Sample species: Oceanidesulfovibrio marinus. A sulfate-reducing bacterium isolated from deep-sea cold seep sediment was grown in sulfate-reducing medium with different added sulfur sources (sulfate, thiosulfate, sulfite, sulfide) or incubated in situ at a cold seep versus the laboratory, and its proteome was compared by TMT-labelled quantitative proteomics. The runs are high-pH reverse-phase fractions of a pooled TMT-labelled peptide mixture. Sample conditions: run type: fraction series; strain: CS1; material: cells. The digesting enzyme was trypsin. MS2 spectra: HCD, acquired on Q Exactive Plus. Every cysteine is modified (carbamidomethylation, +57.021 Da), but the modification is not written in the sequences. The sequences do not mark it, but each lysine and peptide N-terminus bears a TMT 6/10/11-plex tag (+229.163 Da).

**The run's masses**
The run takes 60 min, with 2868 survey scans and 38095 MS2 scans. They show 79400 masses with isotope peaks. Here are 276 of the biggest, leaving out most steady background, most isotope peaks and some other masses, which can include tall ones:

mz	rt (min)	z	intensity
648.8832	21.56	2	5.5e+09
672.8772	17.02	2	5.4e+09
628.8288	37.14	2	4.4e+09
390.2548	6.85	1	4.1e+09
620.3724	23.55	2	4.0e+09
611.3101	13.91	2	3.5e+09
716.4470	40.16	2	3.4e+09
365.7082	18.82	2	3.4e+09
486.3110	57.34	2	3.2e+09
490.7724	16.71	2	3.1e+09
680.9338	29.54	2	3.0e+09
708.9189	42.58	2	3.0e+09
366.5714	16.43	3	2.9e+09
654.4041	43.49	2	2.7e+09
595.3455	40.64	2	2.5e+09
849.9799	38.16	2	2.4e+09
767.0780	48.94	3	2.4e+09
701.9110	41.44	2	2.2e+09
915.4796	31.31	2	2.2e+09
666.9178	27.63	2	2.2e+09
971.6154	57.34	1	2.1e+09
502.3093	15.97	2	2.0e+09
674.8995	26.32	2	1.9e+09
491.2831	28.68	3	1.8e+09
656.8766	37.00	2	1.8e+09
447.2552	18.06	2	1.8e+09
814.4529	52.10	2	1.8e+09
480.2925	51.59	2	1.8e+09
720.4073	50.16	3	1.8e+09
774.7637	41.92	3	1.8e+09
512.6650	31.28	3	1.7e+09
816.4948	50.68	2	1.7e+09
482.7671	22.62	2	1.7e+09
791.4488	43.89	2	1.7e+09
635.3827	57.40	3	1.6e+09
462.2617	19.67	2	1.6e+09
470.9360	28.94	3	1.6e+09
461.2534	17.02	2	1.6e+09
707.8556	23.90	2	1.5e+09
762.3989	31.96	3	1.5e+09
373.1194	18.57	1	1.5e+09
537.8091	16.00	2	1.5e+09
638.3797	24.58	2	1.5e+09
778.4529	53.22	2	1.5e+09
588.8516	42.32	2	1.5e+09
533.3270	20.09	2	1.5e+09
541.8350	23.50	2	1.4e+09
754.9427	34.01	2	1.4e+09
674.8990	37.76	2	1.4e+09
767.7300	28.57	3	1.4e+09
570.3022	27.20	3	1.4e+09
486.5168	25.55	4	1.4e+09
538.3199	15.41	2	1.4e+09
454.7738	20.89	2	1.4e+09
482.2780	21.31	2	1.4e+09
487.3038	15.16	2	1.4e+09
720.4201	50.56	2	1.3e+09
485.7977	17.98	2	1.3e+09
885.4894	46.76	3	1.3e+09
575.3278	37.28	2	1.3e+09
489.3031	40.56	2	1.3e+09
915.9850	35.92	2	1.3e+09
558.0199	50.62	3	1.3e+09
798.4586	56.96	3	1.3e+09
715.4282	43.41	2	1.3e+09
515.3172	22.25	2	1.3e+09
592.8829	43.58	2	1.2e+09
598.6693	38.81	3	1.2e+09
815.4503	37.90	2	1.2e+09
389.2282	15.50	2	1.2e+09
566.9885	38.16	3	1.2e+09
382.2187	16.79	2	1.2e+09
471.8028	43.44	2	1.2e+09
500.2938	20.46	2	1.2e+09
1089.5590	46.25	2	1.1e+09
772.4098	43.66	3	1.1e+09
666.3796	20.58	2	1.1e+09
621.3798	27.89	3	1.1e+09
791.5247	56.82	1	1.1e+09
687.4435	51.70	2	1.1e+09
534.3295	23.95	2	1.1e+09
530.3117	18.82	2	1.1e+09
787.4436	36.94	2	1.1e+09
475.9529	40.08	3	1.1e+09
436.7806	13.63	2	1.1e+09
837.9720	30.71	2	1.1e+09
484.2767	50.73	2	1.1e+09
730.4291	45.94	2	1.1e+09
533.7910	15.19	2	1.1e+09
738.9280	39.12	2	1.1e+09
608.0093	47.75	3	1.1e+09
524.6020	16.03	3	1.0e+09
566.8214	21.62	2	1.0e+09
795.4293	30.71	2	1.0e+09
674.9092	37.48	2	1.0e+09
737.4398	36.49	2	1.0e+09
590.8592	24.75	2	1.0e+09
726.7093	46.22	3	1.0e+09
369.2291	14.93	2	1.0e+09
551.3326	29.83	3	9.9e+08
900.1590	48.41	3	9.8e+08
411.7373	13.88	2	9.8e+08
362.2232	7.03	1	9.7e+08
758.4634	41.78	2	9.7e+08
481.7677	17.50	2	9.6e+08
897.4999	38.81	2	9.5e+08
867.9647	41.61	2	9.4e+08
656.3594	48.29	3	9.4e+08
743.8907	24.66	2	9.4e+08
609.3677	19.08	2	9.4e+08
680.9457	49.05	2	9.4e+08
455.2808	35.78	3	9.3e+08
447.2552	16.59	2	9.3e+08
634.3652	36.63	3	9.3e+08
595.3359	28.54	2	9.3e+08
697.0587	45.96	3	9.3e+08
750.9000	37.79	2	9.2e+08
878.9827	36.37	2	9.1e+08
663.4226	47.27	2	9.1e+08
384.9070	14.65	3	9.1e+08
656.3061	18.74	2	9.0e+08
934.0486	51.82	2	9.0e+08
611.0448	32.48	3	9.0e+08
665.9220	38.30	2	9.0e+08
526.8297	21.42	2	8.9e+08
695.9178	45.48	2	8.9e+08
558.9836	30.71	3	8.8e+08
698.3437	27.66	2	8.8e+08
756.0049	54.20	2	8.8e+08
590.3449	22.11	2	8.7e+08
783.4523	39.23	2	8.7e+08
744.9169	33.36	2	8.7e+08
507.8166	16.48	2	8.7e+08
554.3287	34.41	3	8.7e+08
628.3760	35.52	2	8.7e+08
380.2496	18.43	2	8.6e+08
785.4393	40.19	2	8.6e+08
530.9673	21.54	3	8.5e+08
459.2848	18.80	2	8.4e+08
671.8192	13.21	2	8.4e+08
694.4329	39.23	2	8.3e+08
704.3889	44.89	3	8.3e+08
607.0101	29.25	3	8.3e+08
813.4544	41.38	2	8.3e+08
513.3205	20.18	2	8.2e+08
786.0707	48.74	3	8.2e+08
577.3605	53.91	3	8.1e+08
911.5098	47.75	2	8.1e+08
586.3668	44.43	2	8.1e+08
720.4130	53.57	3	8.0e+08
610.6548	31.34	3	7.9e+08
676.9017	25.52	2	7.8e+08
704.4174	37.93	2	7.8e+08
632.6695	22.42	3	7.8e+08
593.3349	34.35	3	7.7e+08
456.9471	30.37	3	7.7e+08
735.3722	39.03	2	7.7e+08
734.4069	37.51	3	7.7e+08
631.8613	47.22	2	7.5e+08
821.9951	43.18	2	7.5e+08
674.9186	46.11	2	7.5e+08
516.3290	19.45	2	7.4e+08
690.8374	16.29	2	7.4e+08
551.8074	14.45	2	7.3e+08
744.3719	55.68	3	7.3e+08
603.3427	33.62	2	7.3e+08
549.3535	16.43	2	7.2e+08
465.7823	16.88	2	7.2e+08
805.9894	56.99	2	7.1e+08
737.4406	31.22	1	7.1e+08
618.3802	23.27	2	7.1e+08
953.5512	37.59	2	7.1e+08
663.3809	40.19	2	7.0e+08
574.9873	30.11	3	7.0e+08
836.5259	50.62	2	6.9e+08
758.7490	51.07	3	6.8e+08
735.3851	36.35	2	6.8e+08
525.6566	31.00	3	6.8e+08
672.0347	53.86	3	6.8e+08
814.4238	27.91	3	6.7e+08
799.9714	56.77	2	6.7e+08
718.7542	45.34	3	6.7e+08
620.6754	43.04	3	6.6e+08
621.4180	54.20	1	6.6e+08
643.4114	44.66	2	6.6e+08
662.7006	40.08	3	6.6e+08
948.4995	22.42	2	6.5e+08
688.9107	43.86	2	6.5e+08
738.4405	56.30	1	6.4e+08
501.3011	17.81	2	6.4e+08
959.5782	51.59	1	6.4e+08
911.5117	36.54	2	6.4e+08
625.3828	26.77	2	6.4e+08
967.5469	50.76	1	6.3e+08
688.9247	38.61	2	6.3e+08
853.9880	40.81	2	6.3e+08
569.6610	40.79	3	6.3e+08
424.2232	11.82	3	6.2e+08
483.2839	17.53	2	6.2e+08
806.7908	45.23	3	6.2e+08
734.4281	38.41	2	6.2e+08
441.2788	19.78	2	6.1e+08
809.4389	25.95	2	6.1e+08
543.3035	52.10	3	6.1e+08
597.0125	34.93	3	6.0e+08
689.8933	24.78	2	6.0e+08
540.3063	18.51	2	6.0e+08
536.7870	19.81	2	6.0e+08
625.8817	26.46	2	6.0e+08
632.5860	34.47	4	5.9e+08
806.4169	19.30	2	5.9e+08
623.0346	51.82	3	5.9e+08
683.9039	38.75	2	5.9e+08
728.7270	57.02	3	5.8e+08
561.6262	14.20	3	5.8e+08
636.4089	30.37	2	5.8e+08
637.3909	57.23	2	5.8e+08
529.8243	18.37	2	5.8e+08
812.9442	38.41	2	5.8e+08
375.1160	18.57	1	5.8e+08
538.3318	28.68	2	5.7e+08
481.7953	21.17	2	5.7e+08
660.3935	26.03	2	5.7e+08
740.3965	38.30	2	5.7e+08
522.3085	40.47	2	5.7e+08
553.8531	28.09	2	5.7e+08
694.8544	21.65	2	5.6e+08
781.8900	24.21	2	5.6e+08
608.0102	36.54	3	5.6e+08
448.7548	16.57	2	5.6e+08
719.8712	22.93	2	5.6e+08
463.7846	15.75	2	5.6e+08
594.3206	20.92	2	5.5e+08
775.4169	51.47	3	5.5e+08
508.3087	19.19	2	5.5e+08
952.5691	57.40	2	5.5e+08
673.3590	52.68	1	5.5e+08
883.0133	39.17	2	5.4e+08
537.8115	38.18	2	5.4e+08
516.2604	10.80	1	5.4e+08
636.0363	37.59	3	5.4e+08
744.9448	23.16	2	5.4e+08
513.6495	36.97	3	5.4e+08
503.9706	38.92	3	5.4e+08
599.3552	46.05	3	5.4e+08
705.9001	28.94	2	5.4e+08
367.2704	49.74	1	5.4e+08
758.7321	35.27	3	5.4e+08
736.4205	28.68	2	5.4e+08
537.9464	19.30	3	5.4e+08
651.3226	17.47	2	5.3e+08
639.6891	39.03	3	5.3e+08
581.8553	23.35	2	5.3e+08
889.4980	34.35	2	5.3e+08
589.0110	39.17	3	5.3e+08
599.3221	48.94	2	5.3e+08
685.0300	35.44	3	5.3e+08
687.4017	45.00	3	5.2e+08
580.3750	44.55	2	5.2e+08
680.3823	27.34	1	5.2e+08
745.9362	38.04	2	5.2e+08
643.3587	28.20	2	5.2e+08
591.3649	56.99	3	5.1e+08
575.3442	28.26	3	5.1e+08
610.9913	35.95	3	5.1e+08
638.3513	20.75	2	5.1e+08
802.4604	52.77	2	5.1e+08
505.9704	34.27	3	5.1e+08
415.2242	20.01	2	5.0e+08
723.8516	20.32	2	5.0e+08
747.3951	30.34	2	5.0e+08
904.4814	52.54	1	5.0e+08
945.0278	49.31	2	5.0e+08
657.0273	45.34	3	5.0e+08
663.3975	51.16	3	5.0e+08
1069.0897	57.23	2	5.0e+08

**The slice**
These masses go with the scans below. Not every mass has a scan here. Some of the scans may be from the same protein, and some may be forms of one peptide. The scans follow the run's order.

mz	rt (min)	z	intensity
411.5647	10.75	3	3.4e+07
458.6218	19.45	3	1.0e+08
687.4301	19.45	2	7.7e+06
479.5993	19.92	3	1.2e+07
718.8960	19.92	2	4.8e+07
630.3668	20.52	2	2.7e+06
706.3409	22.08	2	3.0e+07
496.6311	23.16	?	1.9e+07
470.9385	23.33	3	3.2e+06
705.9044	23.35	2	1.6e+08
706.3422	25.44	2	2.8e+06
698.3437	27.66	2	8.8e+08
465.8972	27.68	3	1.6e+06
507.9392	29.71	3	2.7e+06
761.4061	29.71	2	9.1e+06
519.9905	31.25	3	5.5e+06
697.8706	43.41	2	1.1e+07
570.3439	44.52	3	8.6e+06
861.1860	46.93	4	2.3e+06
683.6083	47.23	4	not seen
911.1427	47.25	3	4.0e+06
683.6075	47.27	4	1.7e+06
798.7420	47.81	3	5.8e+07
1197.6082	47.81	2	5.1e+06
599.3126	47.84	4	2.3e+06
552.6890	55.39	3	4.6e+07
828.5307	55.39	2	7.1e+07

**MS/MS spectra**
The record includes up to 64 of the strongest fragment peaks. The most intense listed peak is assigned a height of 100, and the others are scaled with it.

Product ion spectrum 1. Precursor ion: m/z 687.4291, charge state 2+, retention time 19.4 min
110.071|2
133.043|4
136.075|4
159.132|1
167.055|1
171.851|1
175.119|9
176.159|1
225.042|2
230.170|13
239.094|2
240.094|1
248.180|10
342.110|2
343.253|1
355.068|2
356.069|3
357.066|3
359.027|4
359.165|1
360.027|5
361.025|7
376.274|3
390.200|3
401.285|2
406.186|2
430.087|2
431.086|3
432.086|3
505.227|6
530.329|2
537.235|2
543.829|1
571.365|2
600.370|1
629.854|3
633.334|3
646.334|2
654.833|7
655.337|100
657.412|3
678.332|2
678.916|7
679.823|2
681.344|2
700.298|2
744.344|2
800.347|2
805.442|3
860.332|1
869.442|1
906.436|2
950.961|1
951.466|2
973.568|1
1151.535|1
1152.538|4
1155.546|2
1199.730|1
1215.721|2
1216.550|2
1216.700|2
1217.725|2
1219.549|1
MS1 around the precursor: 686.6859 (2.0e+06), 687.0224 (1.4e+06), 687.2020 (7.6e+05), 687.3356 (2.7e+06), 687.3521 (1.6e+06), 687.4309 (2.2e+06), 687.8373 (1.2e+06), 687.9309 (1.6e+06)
Leading candidate: KQEELLR
Certainty: 0.90
Also possible: -
Marked peaks: 175.119 is y1, 230.170 is whole tag, 401.285 is y3, 530.329 is y4, 543.829 is b5(2+), 600.370 is b6(2+), 678.916 is parent-NH3(2+), 973.568 is b4, 1199.730 is b6

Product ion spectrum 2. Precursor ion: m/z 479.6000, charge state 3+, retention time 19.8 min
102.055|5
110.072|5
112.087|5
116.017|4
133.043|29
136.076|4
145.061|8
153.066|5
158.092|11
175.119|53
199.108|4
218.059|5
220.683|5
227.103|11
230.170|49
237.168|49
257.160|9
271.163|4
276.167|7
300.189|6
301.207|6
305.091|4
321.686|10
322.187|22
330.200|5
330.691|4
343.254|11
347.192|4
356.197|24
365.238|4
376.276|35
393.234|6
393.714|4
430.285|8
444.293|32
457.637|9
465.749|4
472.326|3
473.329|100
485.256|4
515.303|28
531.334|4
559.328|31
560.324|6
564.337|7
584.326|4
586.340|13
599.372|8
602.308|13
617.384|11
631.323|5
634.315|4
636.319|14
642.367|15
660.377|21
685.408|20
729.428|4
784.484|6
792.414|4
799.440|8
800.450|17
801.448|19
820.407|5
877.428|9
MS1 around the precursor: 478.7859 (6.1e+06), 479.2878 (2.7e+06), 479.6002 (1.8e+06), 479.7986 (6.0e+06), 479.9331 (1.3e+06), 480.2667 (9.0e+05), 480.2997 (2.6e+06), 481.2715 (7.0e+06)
Leading candidate: LSETCGSPK
Certainty: 0.99
Also possible: -
Marked peaks: 102.055 is imm E, 133.043 is imm C(cam), 230.170 is whole tag, 237.168 is y2(2+), 300.189 is y4-H2O(2+), 305.091 is internal CGS, 343.254 is b1, 376.276 is y1, 430.285 is b2, 473.329 is y2, 531.334 is a3, 559.328 is b3, 599.372 is y4-H2O, 617.384 is y4, 642.367 is b4-H2O, 660.377 is b4, 792.414 is a5, 820.407 is b5, 877.428 is b6

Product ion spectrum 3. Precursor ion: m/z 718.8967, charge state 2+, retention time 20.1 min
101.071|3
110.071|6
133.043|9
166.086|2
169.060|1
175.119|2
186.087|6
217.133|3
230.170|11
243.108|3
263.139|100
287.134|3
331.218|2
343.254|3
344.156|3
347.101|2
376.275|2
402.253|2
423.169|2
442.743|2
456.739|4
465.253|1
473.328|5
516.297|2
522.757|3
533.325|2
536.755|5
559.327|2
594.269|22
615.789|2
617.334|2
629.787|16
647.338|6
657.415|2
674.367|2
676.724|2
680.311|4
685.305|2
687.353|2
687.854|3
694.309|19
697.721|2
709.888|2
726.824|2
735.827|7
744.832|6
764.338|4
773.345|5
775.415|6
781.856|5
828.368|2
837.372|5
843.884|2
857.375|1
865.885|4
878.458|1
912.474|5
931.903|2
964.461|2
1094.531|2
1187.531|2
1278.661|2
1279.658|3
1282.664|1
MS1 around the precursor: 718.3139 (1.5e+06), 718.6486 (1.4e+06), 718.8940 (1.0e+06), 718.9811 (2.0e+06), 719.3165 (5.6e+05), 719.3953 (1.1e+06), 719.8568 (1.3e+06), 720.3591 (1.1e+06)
The same neutral mass as scan 2, at another charge and at about the same time. Shared peaks include that scan's b1, b3, y1 and y2.
Leading candidate: LSETCGSPK
Certainty: 0.90
Also possible: -
Marked peaks: 133.043 is imm C(cam), 230.170 is whole tag, 343.254 is b1, 376.275 is y1, 473.328 is y2, 559.327 is b3, 709.888 is parent-H2O(2+), 878.458 is y6, 964.461 is b7, 1094.531 is y8

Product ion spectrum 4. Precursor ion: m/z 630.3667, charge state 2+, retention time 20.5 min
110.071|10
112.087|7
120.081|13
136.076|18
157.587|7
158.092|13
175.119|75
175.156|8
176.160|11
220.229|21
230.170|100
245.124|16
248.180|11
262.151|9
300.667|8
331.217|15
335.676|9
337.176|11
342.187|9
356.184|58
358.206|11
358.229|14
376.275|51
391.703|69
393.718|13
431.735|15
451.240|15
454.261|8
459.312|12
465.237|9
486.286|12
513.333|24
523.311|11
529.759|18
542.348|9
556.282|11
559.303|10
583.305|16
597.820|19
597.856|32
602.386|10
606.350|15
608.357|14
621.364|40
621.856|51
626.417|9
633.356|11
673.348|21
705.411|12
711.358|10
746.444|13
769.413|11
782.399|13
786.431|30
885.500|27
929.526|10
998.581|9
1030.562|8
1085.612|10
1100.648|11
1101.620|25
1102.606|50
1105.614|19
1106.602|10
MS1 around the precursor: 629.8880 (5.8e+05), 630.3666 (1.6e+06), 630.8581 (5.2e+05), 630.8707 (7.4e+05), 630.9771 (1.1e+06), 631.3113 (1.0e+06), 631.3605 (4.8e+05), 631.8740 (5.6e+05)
Leading candidate: TNNNIVLSR
Certainty: 0.99
Also possible: -
Marked peaks: 112.087 is imm R-NH3, 158.092 is y1-NH3, 175.119 is y1, 230.170 is whole tag, 245.124 is y2-NH3, 262.151 is y2, 331.217 is b1, 358.206 is y3-NH3, 559.303 is b3, 621.364 is parent-H2O(2+), 621.856 is parent-NH3(2+), 673.348 is b4, 786.431 is b5, 885.500 is b6, 998.581 is b7, 1085.612 is b8

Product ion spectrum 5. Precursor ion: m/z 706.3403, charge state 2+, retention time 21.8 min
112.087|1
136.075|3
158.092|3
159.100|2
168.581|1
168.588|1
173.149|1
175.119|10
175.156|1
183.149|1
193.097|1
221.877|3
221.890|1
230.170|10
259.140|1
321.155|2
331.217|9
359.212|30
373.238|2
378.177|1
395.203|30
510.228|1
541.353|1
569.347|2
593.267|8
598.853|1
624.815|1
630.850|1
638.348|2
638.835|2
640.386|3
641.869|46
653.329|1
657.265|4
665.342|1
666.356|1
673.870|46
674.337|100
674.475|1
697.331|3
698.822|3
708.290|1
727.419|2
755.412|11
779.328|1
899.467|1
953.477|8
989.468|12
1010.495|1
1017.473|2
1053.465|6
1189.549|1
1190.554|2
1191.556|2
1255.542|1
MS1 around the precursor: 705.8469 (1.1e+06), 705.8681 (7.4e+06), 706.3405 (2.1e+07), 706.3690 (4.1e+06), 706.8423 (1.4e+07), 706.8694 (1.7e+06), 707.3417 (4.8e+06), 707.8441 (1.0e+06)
Leading candidate: EPIADM(ox)DGYR
Certainty: 0.99
Also possible: -
Marked peaks: 112.087 is imm R-NH3, 136.075 is imm Y, 158.092 is y1-NH3, 175.119 is y1, 230.170 is whole tag, 321.155 is y2-NH3, 331.217 is a1, 359.212 is b1, 378.177 is y3-NH3, 395.203 is y3, 510.228 is y4, 541.353 is a3, 569.347 is b3, 593.267 is y5-CH4SO, 640.386 is b4, 657.265 is y5, 674.337 is parent-CH4SO(2+), 697.331 is parent-H2O(2+), 708.290 is y6-CH4SO, 727.419 is a5, 755.412 is b5, 779.328 is y7-CH4SO, 953.477 is b7-CH4SO, 989.468 is y9-CH4SO, 1010.495 is b8-CH4SO, 1017.473 is b7, 1053.465 is y9

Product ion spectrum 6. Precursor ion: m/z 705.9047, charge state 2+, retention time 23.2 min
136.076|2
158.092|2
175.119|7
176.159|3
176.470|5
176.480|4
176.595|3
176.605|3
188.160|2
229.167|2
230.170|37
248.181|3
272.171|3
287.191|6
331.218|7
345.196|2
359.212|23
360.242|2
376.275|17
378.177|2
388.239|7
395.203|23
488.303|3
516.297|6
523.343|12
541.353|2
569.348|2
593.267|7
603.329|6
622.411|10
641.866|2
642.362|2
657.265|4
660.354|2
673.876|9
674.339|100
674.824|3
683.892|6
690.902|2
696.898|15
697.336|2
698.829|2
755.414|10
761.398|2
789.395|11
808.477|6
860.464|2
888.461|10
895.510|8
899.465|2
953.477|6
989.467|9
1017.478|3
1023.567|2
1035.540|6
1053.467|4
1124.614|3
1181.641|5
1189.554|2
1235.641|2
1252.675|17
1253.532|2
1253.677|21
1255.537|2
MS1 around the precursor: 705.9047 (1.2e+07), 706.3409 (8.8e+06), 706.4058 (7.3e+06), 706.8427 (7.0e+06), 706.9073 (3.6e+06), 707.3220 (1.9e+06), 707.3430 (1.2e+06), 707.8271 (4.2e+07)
Leading candidate: GTQSGEVFK
Certainty: 0.99
Also possible: -
Marked peaks: 230.170 is whole tag, 287.191 is b1, 360.242 is a2, 376.275 is y1, 388.239 is b2, 488.303 is a3, 516.297 is b3, 523.343 is y2, 603.329 is b4, 622.411 is y3, 660.354 is b5, 696.898 is parent-H2O(2+), 761.398 is a6, 789.395 is b6, 808.477 is y5, 860.464 is a7, 888.461 is b7, 895.510 is y6, 1023.567 is y7, 1124.614 is y8
Likely also present: EPIADM(ox)DGYR (2+), giving 175.119 is y1, 395.203 is y3, 569.348 is b3, 657.265 is y5, 755.414 is b5, 1017.478 is b7, 1053.467 is y9

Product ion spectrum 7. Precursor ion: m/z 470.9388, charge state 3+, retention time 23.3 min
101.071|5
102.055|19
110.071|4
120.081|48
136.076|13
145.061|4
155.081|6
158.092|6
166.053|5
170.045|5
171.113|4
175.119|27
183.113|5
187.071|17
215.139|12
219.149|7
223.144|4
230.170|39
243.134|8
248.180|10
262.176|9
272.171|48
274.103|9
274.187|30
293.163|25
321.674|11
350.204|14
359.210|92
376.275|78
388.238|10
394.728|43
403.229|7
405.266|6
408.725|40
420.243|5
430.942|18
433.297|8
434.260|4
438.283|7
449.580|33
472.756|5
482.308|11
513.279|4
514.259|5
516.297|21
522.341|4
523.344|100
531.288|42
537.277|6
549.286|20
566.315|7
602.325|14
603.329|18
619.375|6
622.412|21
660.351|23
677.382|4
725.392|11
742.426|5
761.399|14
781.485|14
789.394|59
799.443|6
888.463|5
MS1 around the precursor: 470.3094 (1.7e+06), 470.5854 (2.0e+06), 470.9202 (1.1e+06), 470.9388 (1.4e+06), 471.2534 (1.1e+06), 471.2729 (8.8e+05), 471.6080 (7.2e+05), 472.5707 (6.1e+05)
The same neutral mass as scan 6, in a different charge state and at about the same time. Shared peaks include scan 6's b3, b4, b5, b6, b7, y1, y2 and y3.
Leading candidate: GTQSGEVFK
Certainty: 0.99
Also possible: -
Marked peaks: 101.071 is imm Q, 102.055 is imm E, 120.081 is imm F, 230.170 is whole tag, 262.176 is y2(2+), 274.103 is internal SGE, 376.275 is y1, 388.238 is b2, 516.297 is b3, 523.344 is y2, 603.329 is b4, 622.412 is y3, 660.351 is b5, 761.399 is a6, 789.394 is b6, 888.463 is b7

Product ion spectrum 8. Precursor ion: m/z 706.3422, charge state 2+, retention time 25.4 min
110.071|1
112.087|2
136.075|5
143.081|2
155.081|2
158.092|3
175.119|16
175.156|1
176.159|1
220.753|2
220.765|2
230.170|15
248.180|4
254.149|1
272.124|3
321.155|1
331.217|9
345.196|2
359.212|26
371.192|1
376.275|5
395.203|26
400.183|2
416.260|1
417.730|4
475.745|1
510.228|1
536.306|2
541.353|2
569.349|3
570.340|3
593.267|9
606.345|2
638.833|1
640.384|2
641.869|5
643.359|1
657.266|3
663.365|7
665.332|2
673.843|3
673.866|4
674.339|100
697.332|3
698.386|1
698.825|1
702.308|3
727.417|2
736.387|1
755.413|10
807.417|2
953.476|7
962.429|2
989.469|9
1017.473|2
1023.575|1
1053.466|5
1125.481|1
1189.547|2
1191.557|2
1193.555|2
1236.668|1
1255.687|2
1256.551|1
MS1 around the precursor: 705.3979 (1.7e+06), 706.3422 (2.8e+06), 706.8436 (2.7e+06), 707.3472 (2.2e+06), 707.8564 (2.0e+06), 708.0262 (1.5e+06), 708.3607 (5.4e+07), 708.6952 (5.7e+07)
Same precursor as scan 5, but 4 min later. Recurring here: that scan's b4, b5, b7, y1, y3, y4, y5 and y9.
Leading candidate: EPIADM(ox)DGYR
Certainty: 0.99
Also possible: -
Marked peaks: 112.087 is imm R-NH3, 136.075 is imm Y, 158.092 is y1-NH3, 175.119 is y1, 230.170 is whole tag, 321.155 is y2-NH3, 331.217 is a1, 359.212 is b1, 395.203 is y3, 510.228 is y4, 541.353 is a3, 569.349 is b3, 593.267 is y5-CH4SO, 640.384 is b4, 657.266 is y5, 674.339 is parent-CH4SO(2+), 697.332 is parent-H2O(2+), 727.417 is a5, 755.413 is b5, 953.476 is b7-CH4SO, 989.469 is y9-CH4SO, 1017.473 is b7, 1053.466 is y9

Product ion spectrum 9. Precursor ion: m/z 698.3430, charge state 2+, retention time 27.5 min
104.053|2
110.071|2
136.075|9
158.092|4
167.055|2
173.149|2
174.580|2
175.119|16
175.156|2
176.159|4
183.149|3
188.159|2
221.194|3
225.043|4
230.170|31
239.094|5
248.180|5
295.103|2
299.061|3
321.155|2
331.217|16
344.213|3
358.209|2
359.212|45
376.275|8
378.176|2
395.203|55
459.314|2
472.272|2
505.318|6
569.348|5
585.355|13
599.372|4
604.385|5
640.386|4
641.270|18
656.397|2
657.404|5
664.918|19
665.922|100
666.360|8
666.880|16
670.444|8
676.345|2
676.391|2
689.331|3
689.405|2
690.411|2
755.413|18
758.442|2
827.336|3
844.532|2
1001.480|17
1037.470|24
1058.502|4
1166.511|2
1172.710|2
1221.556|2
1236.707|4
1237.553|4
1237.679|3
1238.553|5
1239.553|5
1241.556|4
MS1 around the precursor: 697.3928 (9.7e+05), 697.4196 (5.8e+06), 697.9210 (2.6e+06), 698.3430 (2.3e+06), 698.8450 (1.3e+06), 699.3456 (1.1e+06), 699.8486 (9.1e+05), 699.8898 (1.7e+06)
Relative to scan 5, this peptide measures about 15.99 Da lighter. The peaks in common include scan 5's b1, b3, b4, b5, y1 and y3. Moved by the same mass: scan 5's b7 to 1001.480, y5 to 641.270, y9 to 1037.470.
Leading candidate: EPIADMDGYR
Certainty: 0.99
Also possible: -
Marked peaks: 104.053 is imm M, 136.075 is imm Y, 158.092 is y1-NH3, 175.119 is y1, 230.170 is whole tag, 321.155 is y2-NH3, 331.217 is a1, 359.212 is b1, 378.176 is y3-NH3, 395.203 is y3, 569.348 is b3, 640.386 is b4, 641.270 is y5, 689.331 is parent-H2O(2+), 755.413 is b5, 827.336 is y7, 1001.480 is b7, 1037.470 is y9, 1058.502 is b8, 1221.556 is b9

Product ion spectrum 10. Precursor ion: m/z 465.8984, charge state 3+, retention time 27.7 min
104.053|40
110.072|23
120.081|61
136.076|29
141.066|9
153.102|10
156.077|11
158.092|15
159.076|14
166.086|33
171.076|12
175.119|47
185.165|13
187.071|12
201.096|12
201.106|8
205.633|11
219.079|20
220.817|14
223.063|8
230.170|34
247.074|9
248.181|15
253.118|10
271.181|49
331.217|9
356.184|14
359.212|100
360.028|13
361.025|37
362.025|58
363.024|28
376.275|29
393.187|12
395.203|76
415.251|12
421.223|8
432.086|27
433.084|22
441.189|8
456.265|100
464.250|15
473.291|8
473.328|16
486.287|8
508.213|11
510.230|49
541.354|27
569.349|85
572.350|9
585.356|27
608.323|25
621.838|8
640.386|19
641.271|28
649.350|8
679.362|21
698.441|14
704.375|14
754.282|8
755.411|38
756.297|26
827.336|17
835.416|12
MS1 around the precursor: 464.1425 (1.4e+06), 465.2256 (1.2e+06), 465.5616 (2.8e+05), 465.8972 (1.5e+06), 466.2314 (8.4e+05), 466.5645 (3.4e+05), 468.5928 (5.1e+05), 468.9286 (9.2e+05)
Same neutral mass as scan 9, at another charge and at about the same time. The peaks in common include that scan's b1, b3, b4, b5, y1, y3, y5 and y7.
Leading candidate: EPIADMDGYR
Certainty: 0.99
Also possible: -
Marked peaks: 104.053 is imm M, 136.076 is imm Y, 158.092 is y1-NH3, 159.076 is internal AD-CO, 175.119 is y1, 187.071 is internal AD, 219.079 is internal DM-CO, 230.170 is whole tag, 247.074 is internal DM, 331.217 is a1, 359.212 is b1, 395.203 is y3, 456.265 is b2, 510.230 is y4, 541.354 is a3, 569.349 is b3, 640.386 is b4, 641.271 is y5, 755.411 is b5, 756.297 is y6, 827.336 is y7

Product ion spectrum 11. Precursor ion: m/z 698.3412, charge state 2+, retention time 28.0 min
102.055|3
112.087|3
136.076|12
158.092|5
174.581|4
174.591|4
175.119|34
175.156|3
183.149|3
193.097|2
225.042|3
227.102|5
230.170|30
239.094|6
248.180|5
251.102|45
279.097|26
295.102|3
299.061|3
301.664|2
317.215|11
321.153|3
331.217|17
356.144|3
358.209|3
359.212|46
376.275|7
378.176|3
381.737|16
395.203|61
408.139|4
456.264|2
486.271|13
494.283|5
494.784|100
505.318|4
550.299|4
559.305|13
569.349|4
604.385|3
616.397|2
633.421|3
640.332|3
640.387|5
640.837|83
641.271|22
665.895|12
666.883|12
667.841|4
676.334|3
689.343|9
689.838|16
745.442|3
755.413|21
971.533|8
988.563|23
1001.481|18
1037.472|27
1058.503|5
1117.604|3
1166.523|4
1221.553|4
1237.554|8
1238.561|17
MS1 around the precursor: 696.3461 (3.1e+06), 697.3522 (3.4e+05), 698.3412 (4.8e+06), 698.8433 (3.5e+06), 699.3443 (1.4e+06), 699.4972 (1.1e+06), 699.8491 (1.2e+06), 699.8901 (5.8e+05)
The same precursor as scan 9. Shared peaks include that scan's b4, b5, b7, b8, y1, y3, y5 and y9.
Leading candidate: EPIADMDGYR
Certainty: 0.99
Also possible: -
Marked peaks: 102.055 is imm E, 112.087 is imm R-NH3, 136.076 is imm Y, 158.092 is y1-NH3, 175.119 is y1, 230.170 is whole tag, 321.153 is y2-NH3, 331.217 is a1, 359.212 is b1, 378.176 is y3-NH3, 395.203 is y3, 456.264 is b2, 569.349 is b3, 640.387 is b4, 641.271 is y5, 689.343 is parent-H2O(2+), 755.413 is b5, 1001.481 is b7, 1037.472 is y9, 1058.503 is b8

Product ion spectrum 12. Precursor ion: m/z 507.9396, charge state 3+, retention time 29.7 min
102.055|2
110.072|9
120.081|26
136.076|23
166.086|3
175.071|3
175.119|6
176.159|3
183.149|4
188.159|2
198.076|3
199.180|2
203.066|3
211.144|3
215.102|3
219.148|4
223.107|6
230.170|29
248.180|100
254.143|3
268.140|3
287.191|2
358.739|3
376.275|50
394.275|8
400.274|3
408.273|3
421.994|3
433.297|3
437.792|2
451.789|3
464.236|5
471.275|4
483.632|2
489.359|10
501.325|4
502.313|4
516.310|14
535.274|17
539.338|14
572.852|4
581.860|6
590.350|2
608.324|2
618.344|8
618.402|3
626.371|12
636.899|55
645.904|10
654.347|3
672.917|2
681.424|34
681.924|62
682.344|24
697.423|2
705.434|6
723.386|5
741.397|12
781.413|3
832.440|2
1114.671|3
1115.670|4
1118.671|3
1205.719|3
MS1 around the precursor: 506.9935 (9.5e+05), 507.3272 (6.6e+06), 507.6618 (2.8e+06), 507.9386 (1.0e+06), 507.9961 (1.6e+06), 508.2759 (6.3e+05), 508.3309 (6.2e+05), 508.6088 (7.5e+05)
Leading candidate: M(ox)SAFVDSYK
Certainty: 0.99
Also possible: -
Marked peaks: 120.081 is imm F, 136.076 is imm Y, 230.170 is whole tag, 376.275 is y1, 464.236 is b2, 471.275 is b3-CH4SO, 535.274 is b3, 539.338 is y2, 618.344 is b4-CH4SO, 626.371 is y3, 654.347 is a4, 682.344 is b4, 723.386 is y4-H2O, 741.397 is y4, 781.413 is b5, 832.440 is b6-CH4SO

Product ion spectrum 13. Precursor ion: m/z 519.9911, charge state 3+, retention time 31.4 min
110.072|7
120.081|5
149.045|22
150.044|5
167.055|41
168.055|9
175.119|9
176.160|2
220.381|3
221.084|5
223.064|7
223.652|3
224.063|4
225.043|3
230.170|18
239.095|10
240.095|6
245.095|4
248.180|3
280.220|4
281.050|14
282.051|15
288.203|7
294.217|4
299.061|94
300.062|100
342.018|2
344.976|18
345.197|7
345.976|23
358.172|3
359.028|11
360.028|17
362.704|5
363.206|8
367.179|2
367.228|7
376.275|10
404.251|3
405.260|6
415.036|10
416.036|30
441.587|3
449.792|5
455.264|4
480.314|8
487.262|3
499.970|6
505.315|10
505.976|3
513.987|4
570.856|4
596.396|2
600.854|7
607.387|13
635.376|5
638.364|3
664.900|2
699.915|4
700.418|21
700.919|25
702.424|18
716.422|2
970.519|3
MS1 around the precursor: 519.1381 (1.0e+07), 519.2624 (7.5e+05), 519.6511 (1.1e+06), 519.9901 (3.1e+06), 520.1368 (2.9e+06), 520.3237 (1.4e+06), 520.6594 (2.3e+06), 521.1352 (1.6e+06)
Leading candidate: KPVDLEELR with an M+1 precursor
Certainty: 0.25
Also possible: other (0.75)
Marked peaks: 175.119 is y1, 230.170 is whole tag, 288.203 is y2, 294.217 is b1(2+), 449.792 is b4(2+), 570.856 is b6(2+), 635.376 is b7(2+), 970.519 is y8

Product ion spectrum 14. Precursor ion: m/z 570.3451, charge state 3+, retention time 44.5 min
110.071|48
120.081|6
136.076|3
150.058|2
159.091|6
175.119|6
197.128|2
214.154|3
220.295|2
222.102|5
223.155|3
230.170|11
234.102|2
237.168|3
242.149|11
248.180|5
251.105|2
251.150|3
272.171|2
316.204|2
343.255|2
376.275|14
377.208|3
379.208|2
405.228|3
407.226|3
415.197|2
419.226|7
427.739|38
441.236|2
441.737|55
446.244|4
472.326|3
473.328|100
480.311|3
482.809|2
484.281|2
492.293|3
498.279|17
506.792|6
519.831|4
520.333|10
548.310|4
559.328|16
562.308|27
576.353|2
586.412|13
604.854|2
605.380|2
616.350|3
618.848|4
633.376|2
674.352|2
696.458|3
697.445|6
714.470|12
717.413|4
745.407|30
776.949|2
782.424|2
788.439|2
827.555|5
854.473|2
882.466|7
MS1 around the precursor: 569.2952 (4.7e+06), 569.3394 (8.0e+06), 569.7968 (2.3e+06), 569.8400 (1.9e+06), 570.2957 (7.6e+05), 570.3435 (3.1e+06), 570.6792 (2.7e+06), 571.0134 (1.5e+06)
Leading candidate: SELWHIQIPK
Certainty: 0.99
Also possible: -
Marked peaks: 110.071 is imm H, 159.091 is imm W, 214.154 is internal IQ-CO, 223.155 is internal HI-CO, 230.170 is whole tag, 237.168 is y2(2+), 242.149 is internal IQ, 251.150 is internal HI, 376.275 is y1, 379.208 is internal HIQ, 441.737 is b5(2+), 446.244 is b2, 473.328 is y2, 482.809 is y6(2+), 492.293 is internal HIQI, 498.279 is b6(2+), 559.328 is b3, 562.308 is b7(2+), 586.412 is y3, 618.848 is b8(2+), 696.458 is y4-H2O, 697.445 is y4-NH3, 714.470 is y4, 717.413 is a4, 745.407 is b4, 827.555 is y5, 854.473 is a5, 882.466 is b5

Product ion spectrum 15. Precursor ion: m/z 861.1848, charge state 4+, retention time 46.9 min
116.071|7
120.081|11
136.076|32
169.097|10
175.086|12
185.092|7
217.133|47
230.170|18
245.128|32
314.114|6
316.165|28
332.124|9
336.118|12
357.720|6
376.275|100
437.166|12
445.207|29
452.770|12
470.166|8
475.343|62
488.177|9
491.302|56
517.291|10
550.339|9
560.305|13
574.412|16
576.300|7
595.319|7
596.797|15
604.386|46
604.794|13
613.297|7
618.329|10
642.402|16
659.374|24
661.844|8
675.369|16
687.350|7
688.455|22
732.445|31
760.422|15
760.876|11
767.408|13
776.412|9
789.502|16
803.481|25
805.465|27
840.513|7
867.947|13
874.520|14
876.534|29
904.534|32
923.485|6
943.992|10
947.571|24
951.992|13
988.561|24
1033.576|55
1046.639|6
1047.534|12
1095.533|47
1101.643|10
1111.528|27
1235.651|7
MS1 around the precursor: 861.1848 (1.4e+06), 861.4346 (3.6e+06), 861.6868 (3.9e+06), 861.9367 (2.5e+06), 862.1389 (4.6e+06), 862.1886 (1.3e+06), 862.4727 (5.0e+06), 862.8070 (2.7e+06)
Leading candidate: GMAAVTYGDPFAEPAPSM(ox)SSQINAAQLDK
Certainty: 0.99
Also possible: -
Marked peaks: 120.081 is imm F, 136.076 is imm Y, 230.170 is whole tag, 314.114 is internal PSM(ox)-H2O, 316.165 is internal PFA, 332.124 is internal PSM(ox), 336.118 is internal YGD, 357.720 is y4-H2O(2+), 376.275 is y1, 437.166 is internal TYGD, 445.207 is internal PFAE, 491.302 is y2, 560.305 is b4, 604.386 is y3, 613.297 is internal PFAEPA, 659.374 is b5, 732.445 is y4, 760.422 is b6, 803.481 is y5, 867.947 is y14(2+), 874.520 is y6, 923.485 is b7, 951.992 is y16(2+), 988.561 is y7, 1095.533 is b9, 1101.643 is y8

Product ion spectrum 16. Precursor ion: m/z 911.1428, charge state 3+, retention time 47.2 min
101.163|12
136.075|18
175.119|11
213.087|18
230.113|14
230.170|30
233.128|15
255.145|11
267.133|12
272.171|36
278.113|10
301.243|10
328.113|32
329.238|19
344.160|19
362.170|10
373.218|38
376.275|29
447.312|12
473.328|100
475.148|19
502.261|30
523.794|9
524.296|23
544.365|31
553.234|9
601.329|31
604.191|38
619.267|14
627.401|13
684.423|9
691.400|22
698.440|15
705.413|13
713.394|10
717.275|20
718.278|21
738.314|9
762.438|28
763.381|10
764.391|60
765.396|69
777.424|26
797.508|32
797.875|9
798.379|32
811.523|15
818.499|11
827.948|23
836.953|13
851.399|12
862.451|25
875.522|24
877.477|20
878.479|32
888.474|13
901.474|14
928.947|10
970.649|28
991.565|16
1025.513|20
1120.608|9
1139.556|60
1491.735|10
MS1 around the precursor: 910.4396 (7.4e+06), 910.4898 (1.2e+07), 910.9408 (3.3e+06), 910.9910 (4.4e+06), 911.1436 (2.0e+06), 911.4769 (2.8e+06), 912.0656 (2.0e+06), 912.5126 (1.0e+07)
Leading candidate: EQFEVYNPYTEQVIAM(ox)APK
Certainty: 0.99
Also possible: -
Marked peaks: 136.075 is imm Y, 230.170 is whole tag, 344.160 is internal PYT-H2O, 362.170 is internal PYT, 376.275 is y1, 473.328 is y2, 544.365 is y3, 619.267 is internal PYTEQ, 627.401 is y4-CH4SO, 691.400 is y4, 698.440 is y5-CH4SO, 762.438 is y5, 763.381 is b4, 811.523 is y6-CH4SO, 862.451 is b5, 875.522 is y6, 1025.513 is b6, 1139.556 is b7

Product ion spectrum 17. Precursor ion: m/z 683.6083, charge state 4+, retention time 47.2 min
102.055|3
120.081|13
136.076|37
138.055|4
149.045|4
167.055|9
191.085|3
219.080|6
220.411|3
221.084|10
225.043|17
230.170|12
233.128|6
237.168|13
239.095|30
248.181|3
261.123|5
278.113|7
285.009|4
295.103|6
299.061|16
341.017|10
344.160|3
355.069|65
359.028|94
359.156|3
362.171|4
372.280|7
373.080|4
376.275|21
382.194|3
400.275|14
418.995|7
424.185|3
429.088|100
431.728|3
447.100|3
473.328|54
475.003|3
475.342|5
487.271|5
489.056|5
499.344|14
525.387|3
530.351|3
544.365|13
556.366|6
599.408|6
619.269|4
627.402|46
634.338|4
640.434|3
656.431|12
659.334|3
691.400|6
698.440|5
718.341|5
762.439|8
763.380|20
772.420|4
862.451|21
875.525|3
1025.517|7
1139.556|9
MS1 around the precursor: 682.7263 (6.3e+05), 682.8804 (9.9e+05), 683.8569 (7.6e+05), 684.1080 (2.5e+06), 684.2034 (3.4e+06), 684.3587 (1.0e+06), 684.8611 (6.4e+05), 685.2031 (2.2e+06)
Same neutral mass as scan 16, in a different charge state and at about the same time. The peaks in common include that scan's b6, b7, y1, y2, y3, y4, y5 and y6.
Leading candidate: EQFEVYNPYTEQVIAM(ox)APK
Certainty: 0.99
Also possible: -
Marked peaks: 102.055 is imm E, 120.081 is imm F, 136.076 is imm Y, 230.170 is whole tag, 237.168 is y2(2+), 344.160 is internal PYT-H2O, 359.156 is internal TEQ, 362.171 is internal PYT, 376.275 is y1, 473.328 is y2, 487.271 is b2, 544.365 is y3, 619.269 is internal PYTEQ, 627.402 is y4-CH4SO, 634.338 is b3, 691.400 is y4, 698.440 is y5-CH4SO, 718.341 is internal PYTEQV, 762.439 is y5, 763.380 is b4, 862.451 is b5, 875.525 is y6, 1025.517 is b6, 1139.556 is b7

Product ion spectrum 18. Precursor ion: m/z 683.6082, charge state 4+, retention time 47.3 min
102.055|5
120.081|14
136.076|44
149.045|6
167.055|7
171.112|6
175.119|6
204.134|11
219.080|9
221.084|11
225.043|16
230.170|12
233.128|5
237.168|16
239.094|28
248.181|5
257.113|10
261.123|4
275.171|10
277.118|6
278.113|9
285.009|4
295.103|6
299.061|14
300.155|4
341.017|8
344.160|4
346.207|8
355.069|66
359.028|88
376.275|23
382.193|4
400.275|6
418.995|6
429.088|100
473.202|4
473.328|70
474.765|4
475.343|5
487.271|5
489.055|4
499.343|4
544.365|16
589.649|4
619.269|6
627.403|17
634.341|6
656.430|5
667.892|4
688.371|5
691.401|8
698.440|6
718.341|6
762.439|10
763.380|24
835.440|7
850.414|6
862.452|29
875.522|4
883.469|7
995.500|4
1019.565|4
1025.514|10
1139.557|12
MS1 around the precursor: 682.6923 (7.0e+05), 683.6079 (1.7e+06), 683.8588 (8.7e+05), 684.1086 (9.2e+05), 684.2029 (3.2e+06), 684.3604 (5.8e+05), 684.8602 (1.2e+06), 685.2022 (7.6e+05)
The same precursor as scan 17 and at about the same time. Recurring here: scan 17's b7, y1, y2, y2(2+), y3, y4, y5 and y6.
Leading candidate: EQFEVYNPYTEQVIAM(ox)APK
Certainty: 0.99
Also possible: -
Marked peaks: 102.055 is imm E, 120.081 is imm F, 136.076 is imm Y, 230.170 is whole tag, 237.168 is y2(2+), 346.207 is y4(2+), 376.275 is y1, 473.328 is y2, 487.271 is b2, 544.365 is y3, 619.269 is internal PYTEQ, 627.403 is y4-CH4SO, 634.341 is b3, 691.401 is y4, 698.440 is y5-CH4SO, 718.341 is internal PYTEQV, 762.439 is y5, 763.380 is b4, 862.452 is b5, 875.522 is y6, 1025.514 is b6, 1139.557 is b7

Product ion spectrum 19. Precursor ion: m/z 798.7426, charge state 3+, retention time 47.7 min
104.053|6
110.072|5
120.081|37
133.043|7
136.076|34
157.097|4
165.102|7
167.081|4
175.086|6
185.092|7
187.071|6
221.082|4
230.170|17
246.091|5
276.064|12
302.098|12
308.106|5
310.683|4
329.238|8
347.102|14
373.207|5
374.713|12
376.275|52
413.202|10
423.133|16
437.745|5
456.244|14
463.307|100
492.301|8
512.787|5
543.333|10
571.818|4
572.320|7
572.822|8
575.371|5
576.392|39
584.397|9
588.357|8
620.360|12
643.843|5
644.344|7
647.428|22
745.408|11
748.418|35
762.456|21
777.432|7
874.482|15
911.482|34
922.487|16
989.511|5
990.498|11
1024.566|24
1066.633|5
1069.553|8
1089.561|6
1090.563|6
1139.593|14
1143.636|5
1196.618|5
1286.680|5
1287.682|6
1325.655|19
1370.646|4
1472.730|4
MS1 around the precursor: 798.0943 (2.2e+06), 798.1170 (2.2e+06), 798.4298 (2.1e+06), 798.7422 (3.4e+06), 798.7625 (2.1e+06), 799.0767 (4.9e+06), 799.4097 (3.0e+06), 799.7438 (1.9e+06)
Leading candidate: VYQQYIDGEFCDALSK
Certainty: 0.99
Also possible: -
Marked peaks: 120.081 is imm F, 133.043 is imm C(cam), 136.076 is imm Y, 187.071 is internal GE, 230.170 is whole tag, 276.064 is internal CD, 302.098 is internal DGE, 308.106 is internal FC, 329.238 is b1, 347.102 is internal CDA, 376.275 is y1, 423.133 is internal FCD, 463.307 is y2, 492.301 is b2, 576.392 is y3, 620.360 is b3, 647.428 is y4, 748.418 is b4, 762.456 is y5, 911.482 is b5, 922.487 is y6, 1024.566 is b6, 1069.553 is y7, 1139.593 is b7, 1196.618 is b8, 1325.655 is b9, 1370.646 is y10, 1472.730 is b10

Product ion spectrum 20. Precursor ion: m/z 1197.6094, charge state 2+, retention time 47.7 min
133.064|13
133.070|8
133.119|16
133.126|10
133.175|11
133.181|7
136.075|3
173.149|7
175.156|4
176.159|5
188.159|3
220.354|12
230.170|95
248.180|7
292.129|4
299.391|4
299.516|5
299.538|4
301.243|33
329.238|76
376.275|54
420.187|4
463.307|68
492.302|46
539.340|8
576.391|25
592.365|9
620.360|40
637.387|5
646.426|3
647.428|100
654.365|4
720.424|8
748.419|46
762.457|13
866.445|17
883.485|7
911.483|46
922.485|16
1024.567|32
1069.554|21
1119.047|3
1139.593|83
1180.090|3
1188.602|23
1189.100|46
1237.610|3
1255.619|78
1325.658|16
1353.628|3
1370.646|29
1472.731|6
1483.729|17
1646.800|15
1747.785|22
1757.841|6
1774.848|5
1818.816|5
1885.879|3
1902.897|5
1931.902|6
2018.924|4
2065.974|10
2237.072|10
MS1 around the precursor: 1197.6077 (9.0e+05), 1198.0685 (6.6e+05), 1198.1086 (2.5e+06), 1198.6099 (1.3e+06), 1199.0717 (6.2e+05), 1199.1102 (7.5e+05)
The same neutral mass as scan 19, in a different charge state and at about the same time. Shared peaks include scan 19's y1, y2, y3, y4, y5, y6, y7 and y10.
Leading candidate: VYQQYIDGEFCDALSK
Certainty: 0.99
Also possible: -
Marked peaks: 136.075 is imm Y, 230.170 is whole tag, 292.129 is internal YQ, 301.243 is a1, 329.238 is b1, 376.275 is y1, 420.187 is internal YQQ, 463.307 is y2, 492.302 is b2, 576.391 is y3, 592.365 is a3, 620.360 is b3, 647.428 is y4, 720.424 is a4, 748.419 is b4, 762.457 is y5, 883.485 is a5, 911.483 is b5, 922.485 is y6, 1024.567 is b6, 1069.554 is y7, 1139.593 is b7, 1188.602 is parent-H2O(2+), 1189.100 is parent-NH3(2+), 1237.610 is y9-H2O, 1255.619 is y9, 1325.658 is b9, 1353.628 is y10-NH3, 1370.646 is y10, 1472.731 is b10, 1483.729 is y11, 1646.800 is y12, 1747.785 is b12, 1774.848 is y13, 1818.816 is b13, 1885.879 is y14-NH3, 1902.897 is y14, 1931.902 is b14, 2018.924 is b15, 2065.974 is y15

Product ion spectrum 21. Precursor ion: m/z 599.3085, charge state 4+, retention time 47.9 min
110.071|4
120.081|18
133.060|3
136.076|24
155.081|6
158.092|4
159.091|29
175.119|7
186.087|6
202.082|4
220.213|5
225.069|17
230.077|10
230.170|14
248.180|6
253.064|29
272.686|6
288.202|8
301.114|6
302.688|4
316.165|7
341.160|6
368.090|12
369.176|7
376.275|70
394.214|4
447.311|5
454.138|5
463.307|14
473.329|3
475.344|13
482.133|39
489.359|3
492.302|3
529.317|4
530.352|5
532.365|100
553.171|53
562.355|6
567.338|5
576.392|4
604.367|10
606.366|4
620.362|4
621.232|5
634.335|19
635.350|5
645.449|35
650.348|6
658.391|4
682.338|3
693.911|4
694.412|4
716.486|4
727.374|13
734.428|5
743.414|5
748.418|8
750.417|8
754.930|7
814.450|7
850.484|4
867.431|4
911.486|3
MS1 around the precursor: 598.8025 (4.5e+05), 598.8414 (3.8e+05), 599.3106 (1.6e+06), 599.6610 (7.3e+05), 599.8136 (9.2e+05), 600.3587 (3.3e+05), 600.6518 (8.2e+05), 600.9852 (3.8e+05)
The same neutral mass as scan 20, at another charge and at about the same time. The peaks in common include that scan's b2, b3, b4, b5, y1, y2 and y3.
Leading candidate: VYQQYIDGEFCDALSK
Certainty: 0.90
Also possible: -
Marked peaks: 120.081 is imm F, 136.076 is imm Y, 230.170 is whole tag, 376.275 is y1, 463.307 is y2, 492.302 is b2, 576.392 is y3, 620.362 is b3, 748.418 is b4, 911.486 is b5

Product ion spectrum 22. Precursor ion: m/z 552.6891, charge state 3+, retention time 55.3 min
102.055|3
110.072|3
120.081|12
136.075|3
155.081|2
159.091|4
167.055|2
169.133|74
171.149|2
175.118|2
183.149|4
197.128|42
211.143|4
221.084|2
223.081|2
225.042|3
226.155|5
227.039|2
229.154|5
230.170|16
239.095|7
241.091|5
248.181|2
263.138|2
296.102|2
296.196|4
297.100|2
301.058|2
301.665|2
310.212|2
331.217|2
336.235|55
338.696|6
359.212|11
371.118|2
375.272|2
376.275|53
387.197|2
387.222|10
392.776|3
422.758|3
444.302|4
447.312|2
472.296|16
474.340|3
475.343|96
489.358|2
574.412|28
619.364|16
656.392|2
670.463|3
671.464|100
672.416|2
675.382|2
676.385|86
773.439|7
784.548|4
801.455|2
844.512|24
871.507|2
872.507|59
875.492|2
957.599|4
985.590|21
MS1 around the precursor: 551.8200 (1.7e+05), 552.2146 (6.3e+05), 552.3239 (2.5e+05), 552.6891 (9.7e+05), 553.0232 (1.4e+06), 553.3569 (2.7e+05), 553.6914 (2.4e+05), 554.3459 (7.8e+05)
Leading candidate: EIFGPVLPVVK
Certainty: 0.99
Also possible: -
Marked peaks: 102.055 is imm E, 120.081 is imm F, 155.081 is internal GP, 169.133 is internal PV-CO, 183.149 is internal LP-CO, 197.128 is internal PV, 211.143 is internal LP, 230.170 is whole tag, 296.196 is internal PVV, 310.212 is internal PVL, 331.217 is a1, 336.235 is y4(2+), 359.212 is b1, 376.275 is y1, 392.776 is y5(2+), 444.302 is a2, 472.296 is b2, 475.343 is y2, 574.412 is y3, 619.364 is b3, 671.464 is y4, 676.385 is b4, 773.439 is b5, 784.548 is y5, 844.512 is a6, 872.507 is b6, 957.599 is a7, 985.590 is b7

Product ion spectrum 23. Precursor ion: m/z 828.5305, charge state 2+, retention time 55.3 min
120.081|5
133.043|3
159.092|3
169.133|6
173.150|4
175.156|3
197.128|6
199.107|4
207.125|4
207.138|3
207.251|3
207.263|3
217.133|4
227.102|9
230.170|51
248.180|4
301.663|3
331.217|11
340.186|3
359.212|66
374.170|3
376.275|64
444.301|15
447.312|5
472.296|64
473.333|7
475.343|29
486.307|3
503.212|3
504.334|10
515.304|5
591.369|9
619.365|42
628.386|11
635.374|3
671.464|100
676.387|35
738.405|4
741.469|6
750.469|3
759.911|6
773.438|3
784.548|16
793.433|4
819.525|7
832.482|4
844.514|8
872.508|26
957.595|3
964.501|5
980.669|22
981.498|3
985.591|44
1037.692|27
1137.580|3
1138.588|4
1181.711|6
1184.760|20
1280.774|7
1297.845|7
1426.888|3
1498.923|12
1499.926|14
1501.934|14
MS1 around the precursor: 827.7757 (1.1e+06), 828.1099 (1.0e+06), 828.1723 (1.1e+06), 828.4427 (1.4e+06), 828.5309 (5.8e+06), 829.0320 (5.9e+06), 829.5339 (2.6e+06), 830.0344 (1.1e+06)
Same neutral mass as scan 22, at another charge and at about the same time. Shared peaks include that scan's b4, b5, b6, b7, y1, y2, y4 and y5.
Leading candidate: EIFGPVLPVVK
Certainty: 0.99
Also possible: -
Marked peaks: 120.081 is imm F, 169.133 is internal PV-CO, 197.128 is internal PV, 230.170 is whole tag, 331.217 is a1, 359.212 is b1, 376.275 is y1, 444.301 is a2, 472.296 is b2, 475.343 is y2, 591.369 is a3, 619.365 is b3, 671.464 is y4, 676.387 is b4, 773.438 is b5, 784.548 is y5, 819.525 is parent-H2O(2+), 844.514 is a6, 872.508 is b6, 957.595 is a7, 980.669 is y7, 985.591 is b7, 1037.692 is y8, 1181.711 is b9, 1184.760 is y9, 1280.774 is b10, 1297.845 is y10
Likely also present: GEVLIQNCPVDSM(ox)EAVLAPFEEMGAK (4+), giving 447.312 is y2, 504.334 is y3, 515.304 is b3, 628.386 is b4, 635.374 is y4, 741.469 is b5, 1137.580 is y8

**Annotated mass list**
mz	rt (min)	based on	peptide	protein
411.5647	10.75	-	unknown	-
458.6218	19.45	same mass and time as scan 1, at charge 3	KQEELLR	dnaJ
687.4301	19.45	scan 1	KQEELLR	dnaJ
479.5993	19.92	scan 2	LSETCGSPK	Type IV pilus assembly protein PilM (A0A6P1ZGK6)
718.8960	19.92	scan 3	LSETCGSPK	Type IV pilus assembly protein PilM (A0A6P1ZGK6)
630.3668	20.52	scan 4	TNNNIVLSR	Type IV pilus assembly protein PilM (A0A6P1ZGK6)
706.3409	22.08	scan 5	EPIADM(ox)DGYR	Malate dehydrogenase (A0ABX6NIA6)
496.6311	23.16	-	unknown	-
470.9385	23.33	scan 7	GTQSGEVFK	dnaJ
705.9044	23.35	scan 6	GTQSGEVFK	dnaJ
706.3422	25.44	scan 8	EPIADM(ox)DGYR	Malate dehydrogenase (A0ABX6NIA6)
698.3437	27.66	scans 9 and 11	EPIADMDGYR	Malate dehydrogenase (A0ABX6NIA6)
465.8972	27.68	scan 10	EPIADMDGYR	Malate dehydrogenase (A0ABX6NIA6)
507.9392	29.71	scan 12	M(ox)SAFVDSYK	Malate dehydrogenase (A0ABX6NIA6)
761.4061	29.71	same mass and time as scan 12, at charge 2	M(ox)SAFVDSYK	Malate dehydrogenase (A0ABX6NIA6)
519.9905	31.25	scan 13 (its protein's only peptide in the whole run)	KPVDLEELR with an M+1 precursor (only a guess)	prsR, if the peptide is right (rests on one peptide)
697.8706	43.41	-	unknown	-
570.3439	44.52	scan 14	SELWHIQIPK	Type IV pilus assembly protein PilM (A0A6P1ZGK6)
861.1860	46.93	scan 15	GMAAVTYGDPFAEPAPSM(ox)SSQINAAQLDK	aldA
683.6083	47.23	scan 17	EQFEVYNPYTEQVIAM(ox)APK	aldA
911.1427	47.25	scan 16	EQFEVYNPYTEQVIAM(ox)APK	aldA
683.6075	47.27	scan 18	EQFEVYNPYTEQVIAM(ox)APK	aldA
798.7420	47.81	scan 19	VYQQYIDGEFCDALSK	aldA
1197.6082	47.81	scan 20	VYQQYIDGEFCDALSK	aldA
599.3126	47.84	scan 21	VYQQYIDGEFCDALSK	aldA
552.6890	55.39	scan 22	EIFGPVLPVVK	aldA
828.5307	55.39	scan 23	EIFGPVLPVVK	aldA

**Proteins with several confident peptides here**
- Scans 1, 6 and 7: 2 peptides of Chaperone protein DnaJ (dnaJ, A0ABX6NNV1). These scans cover residues 302-310 and 342-348 of its 377 residues.
- Scans 2, 3, 4 and 14: 3 peptides of Type IV pilus assembly protein PilM (DQK91_13395, A0A6P1ZGK6). These scans cover residues 117-125, 138-147 and 258-266 of its 649 residues.
- Scans 5, 8, 9, 10, 11 and 12: 2 peptides of Malate dehydrogenase (E8L03_13895, A0ABX6NIA6). These scans cover residues 406-415 and 429-437 of its 440 residues.
- Scans 15, 16, 17, 18, 19, 20, 21, 22 and 23: 4 peptides of Aldehyde dehydrogenase (aldA, A0ABX6NFV9). These scans cover residues 3-37, 305-333 and 382-392 of its 478 residues.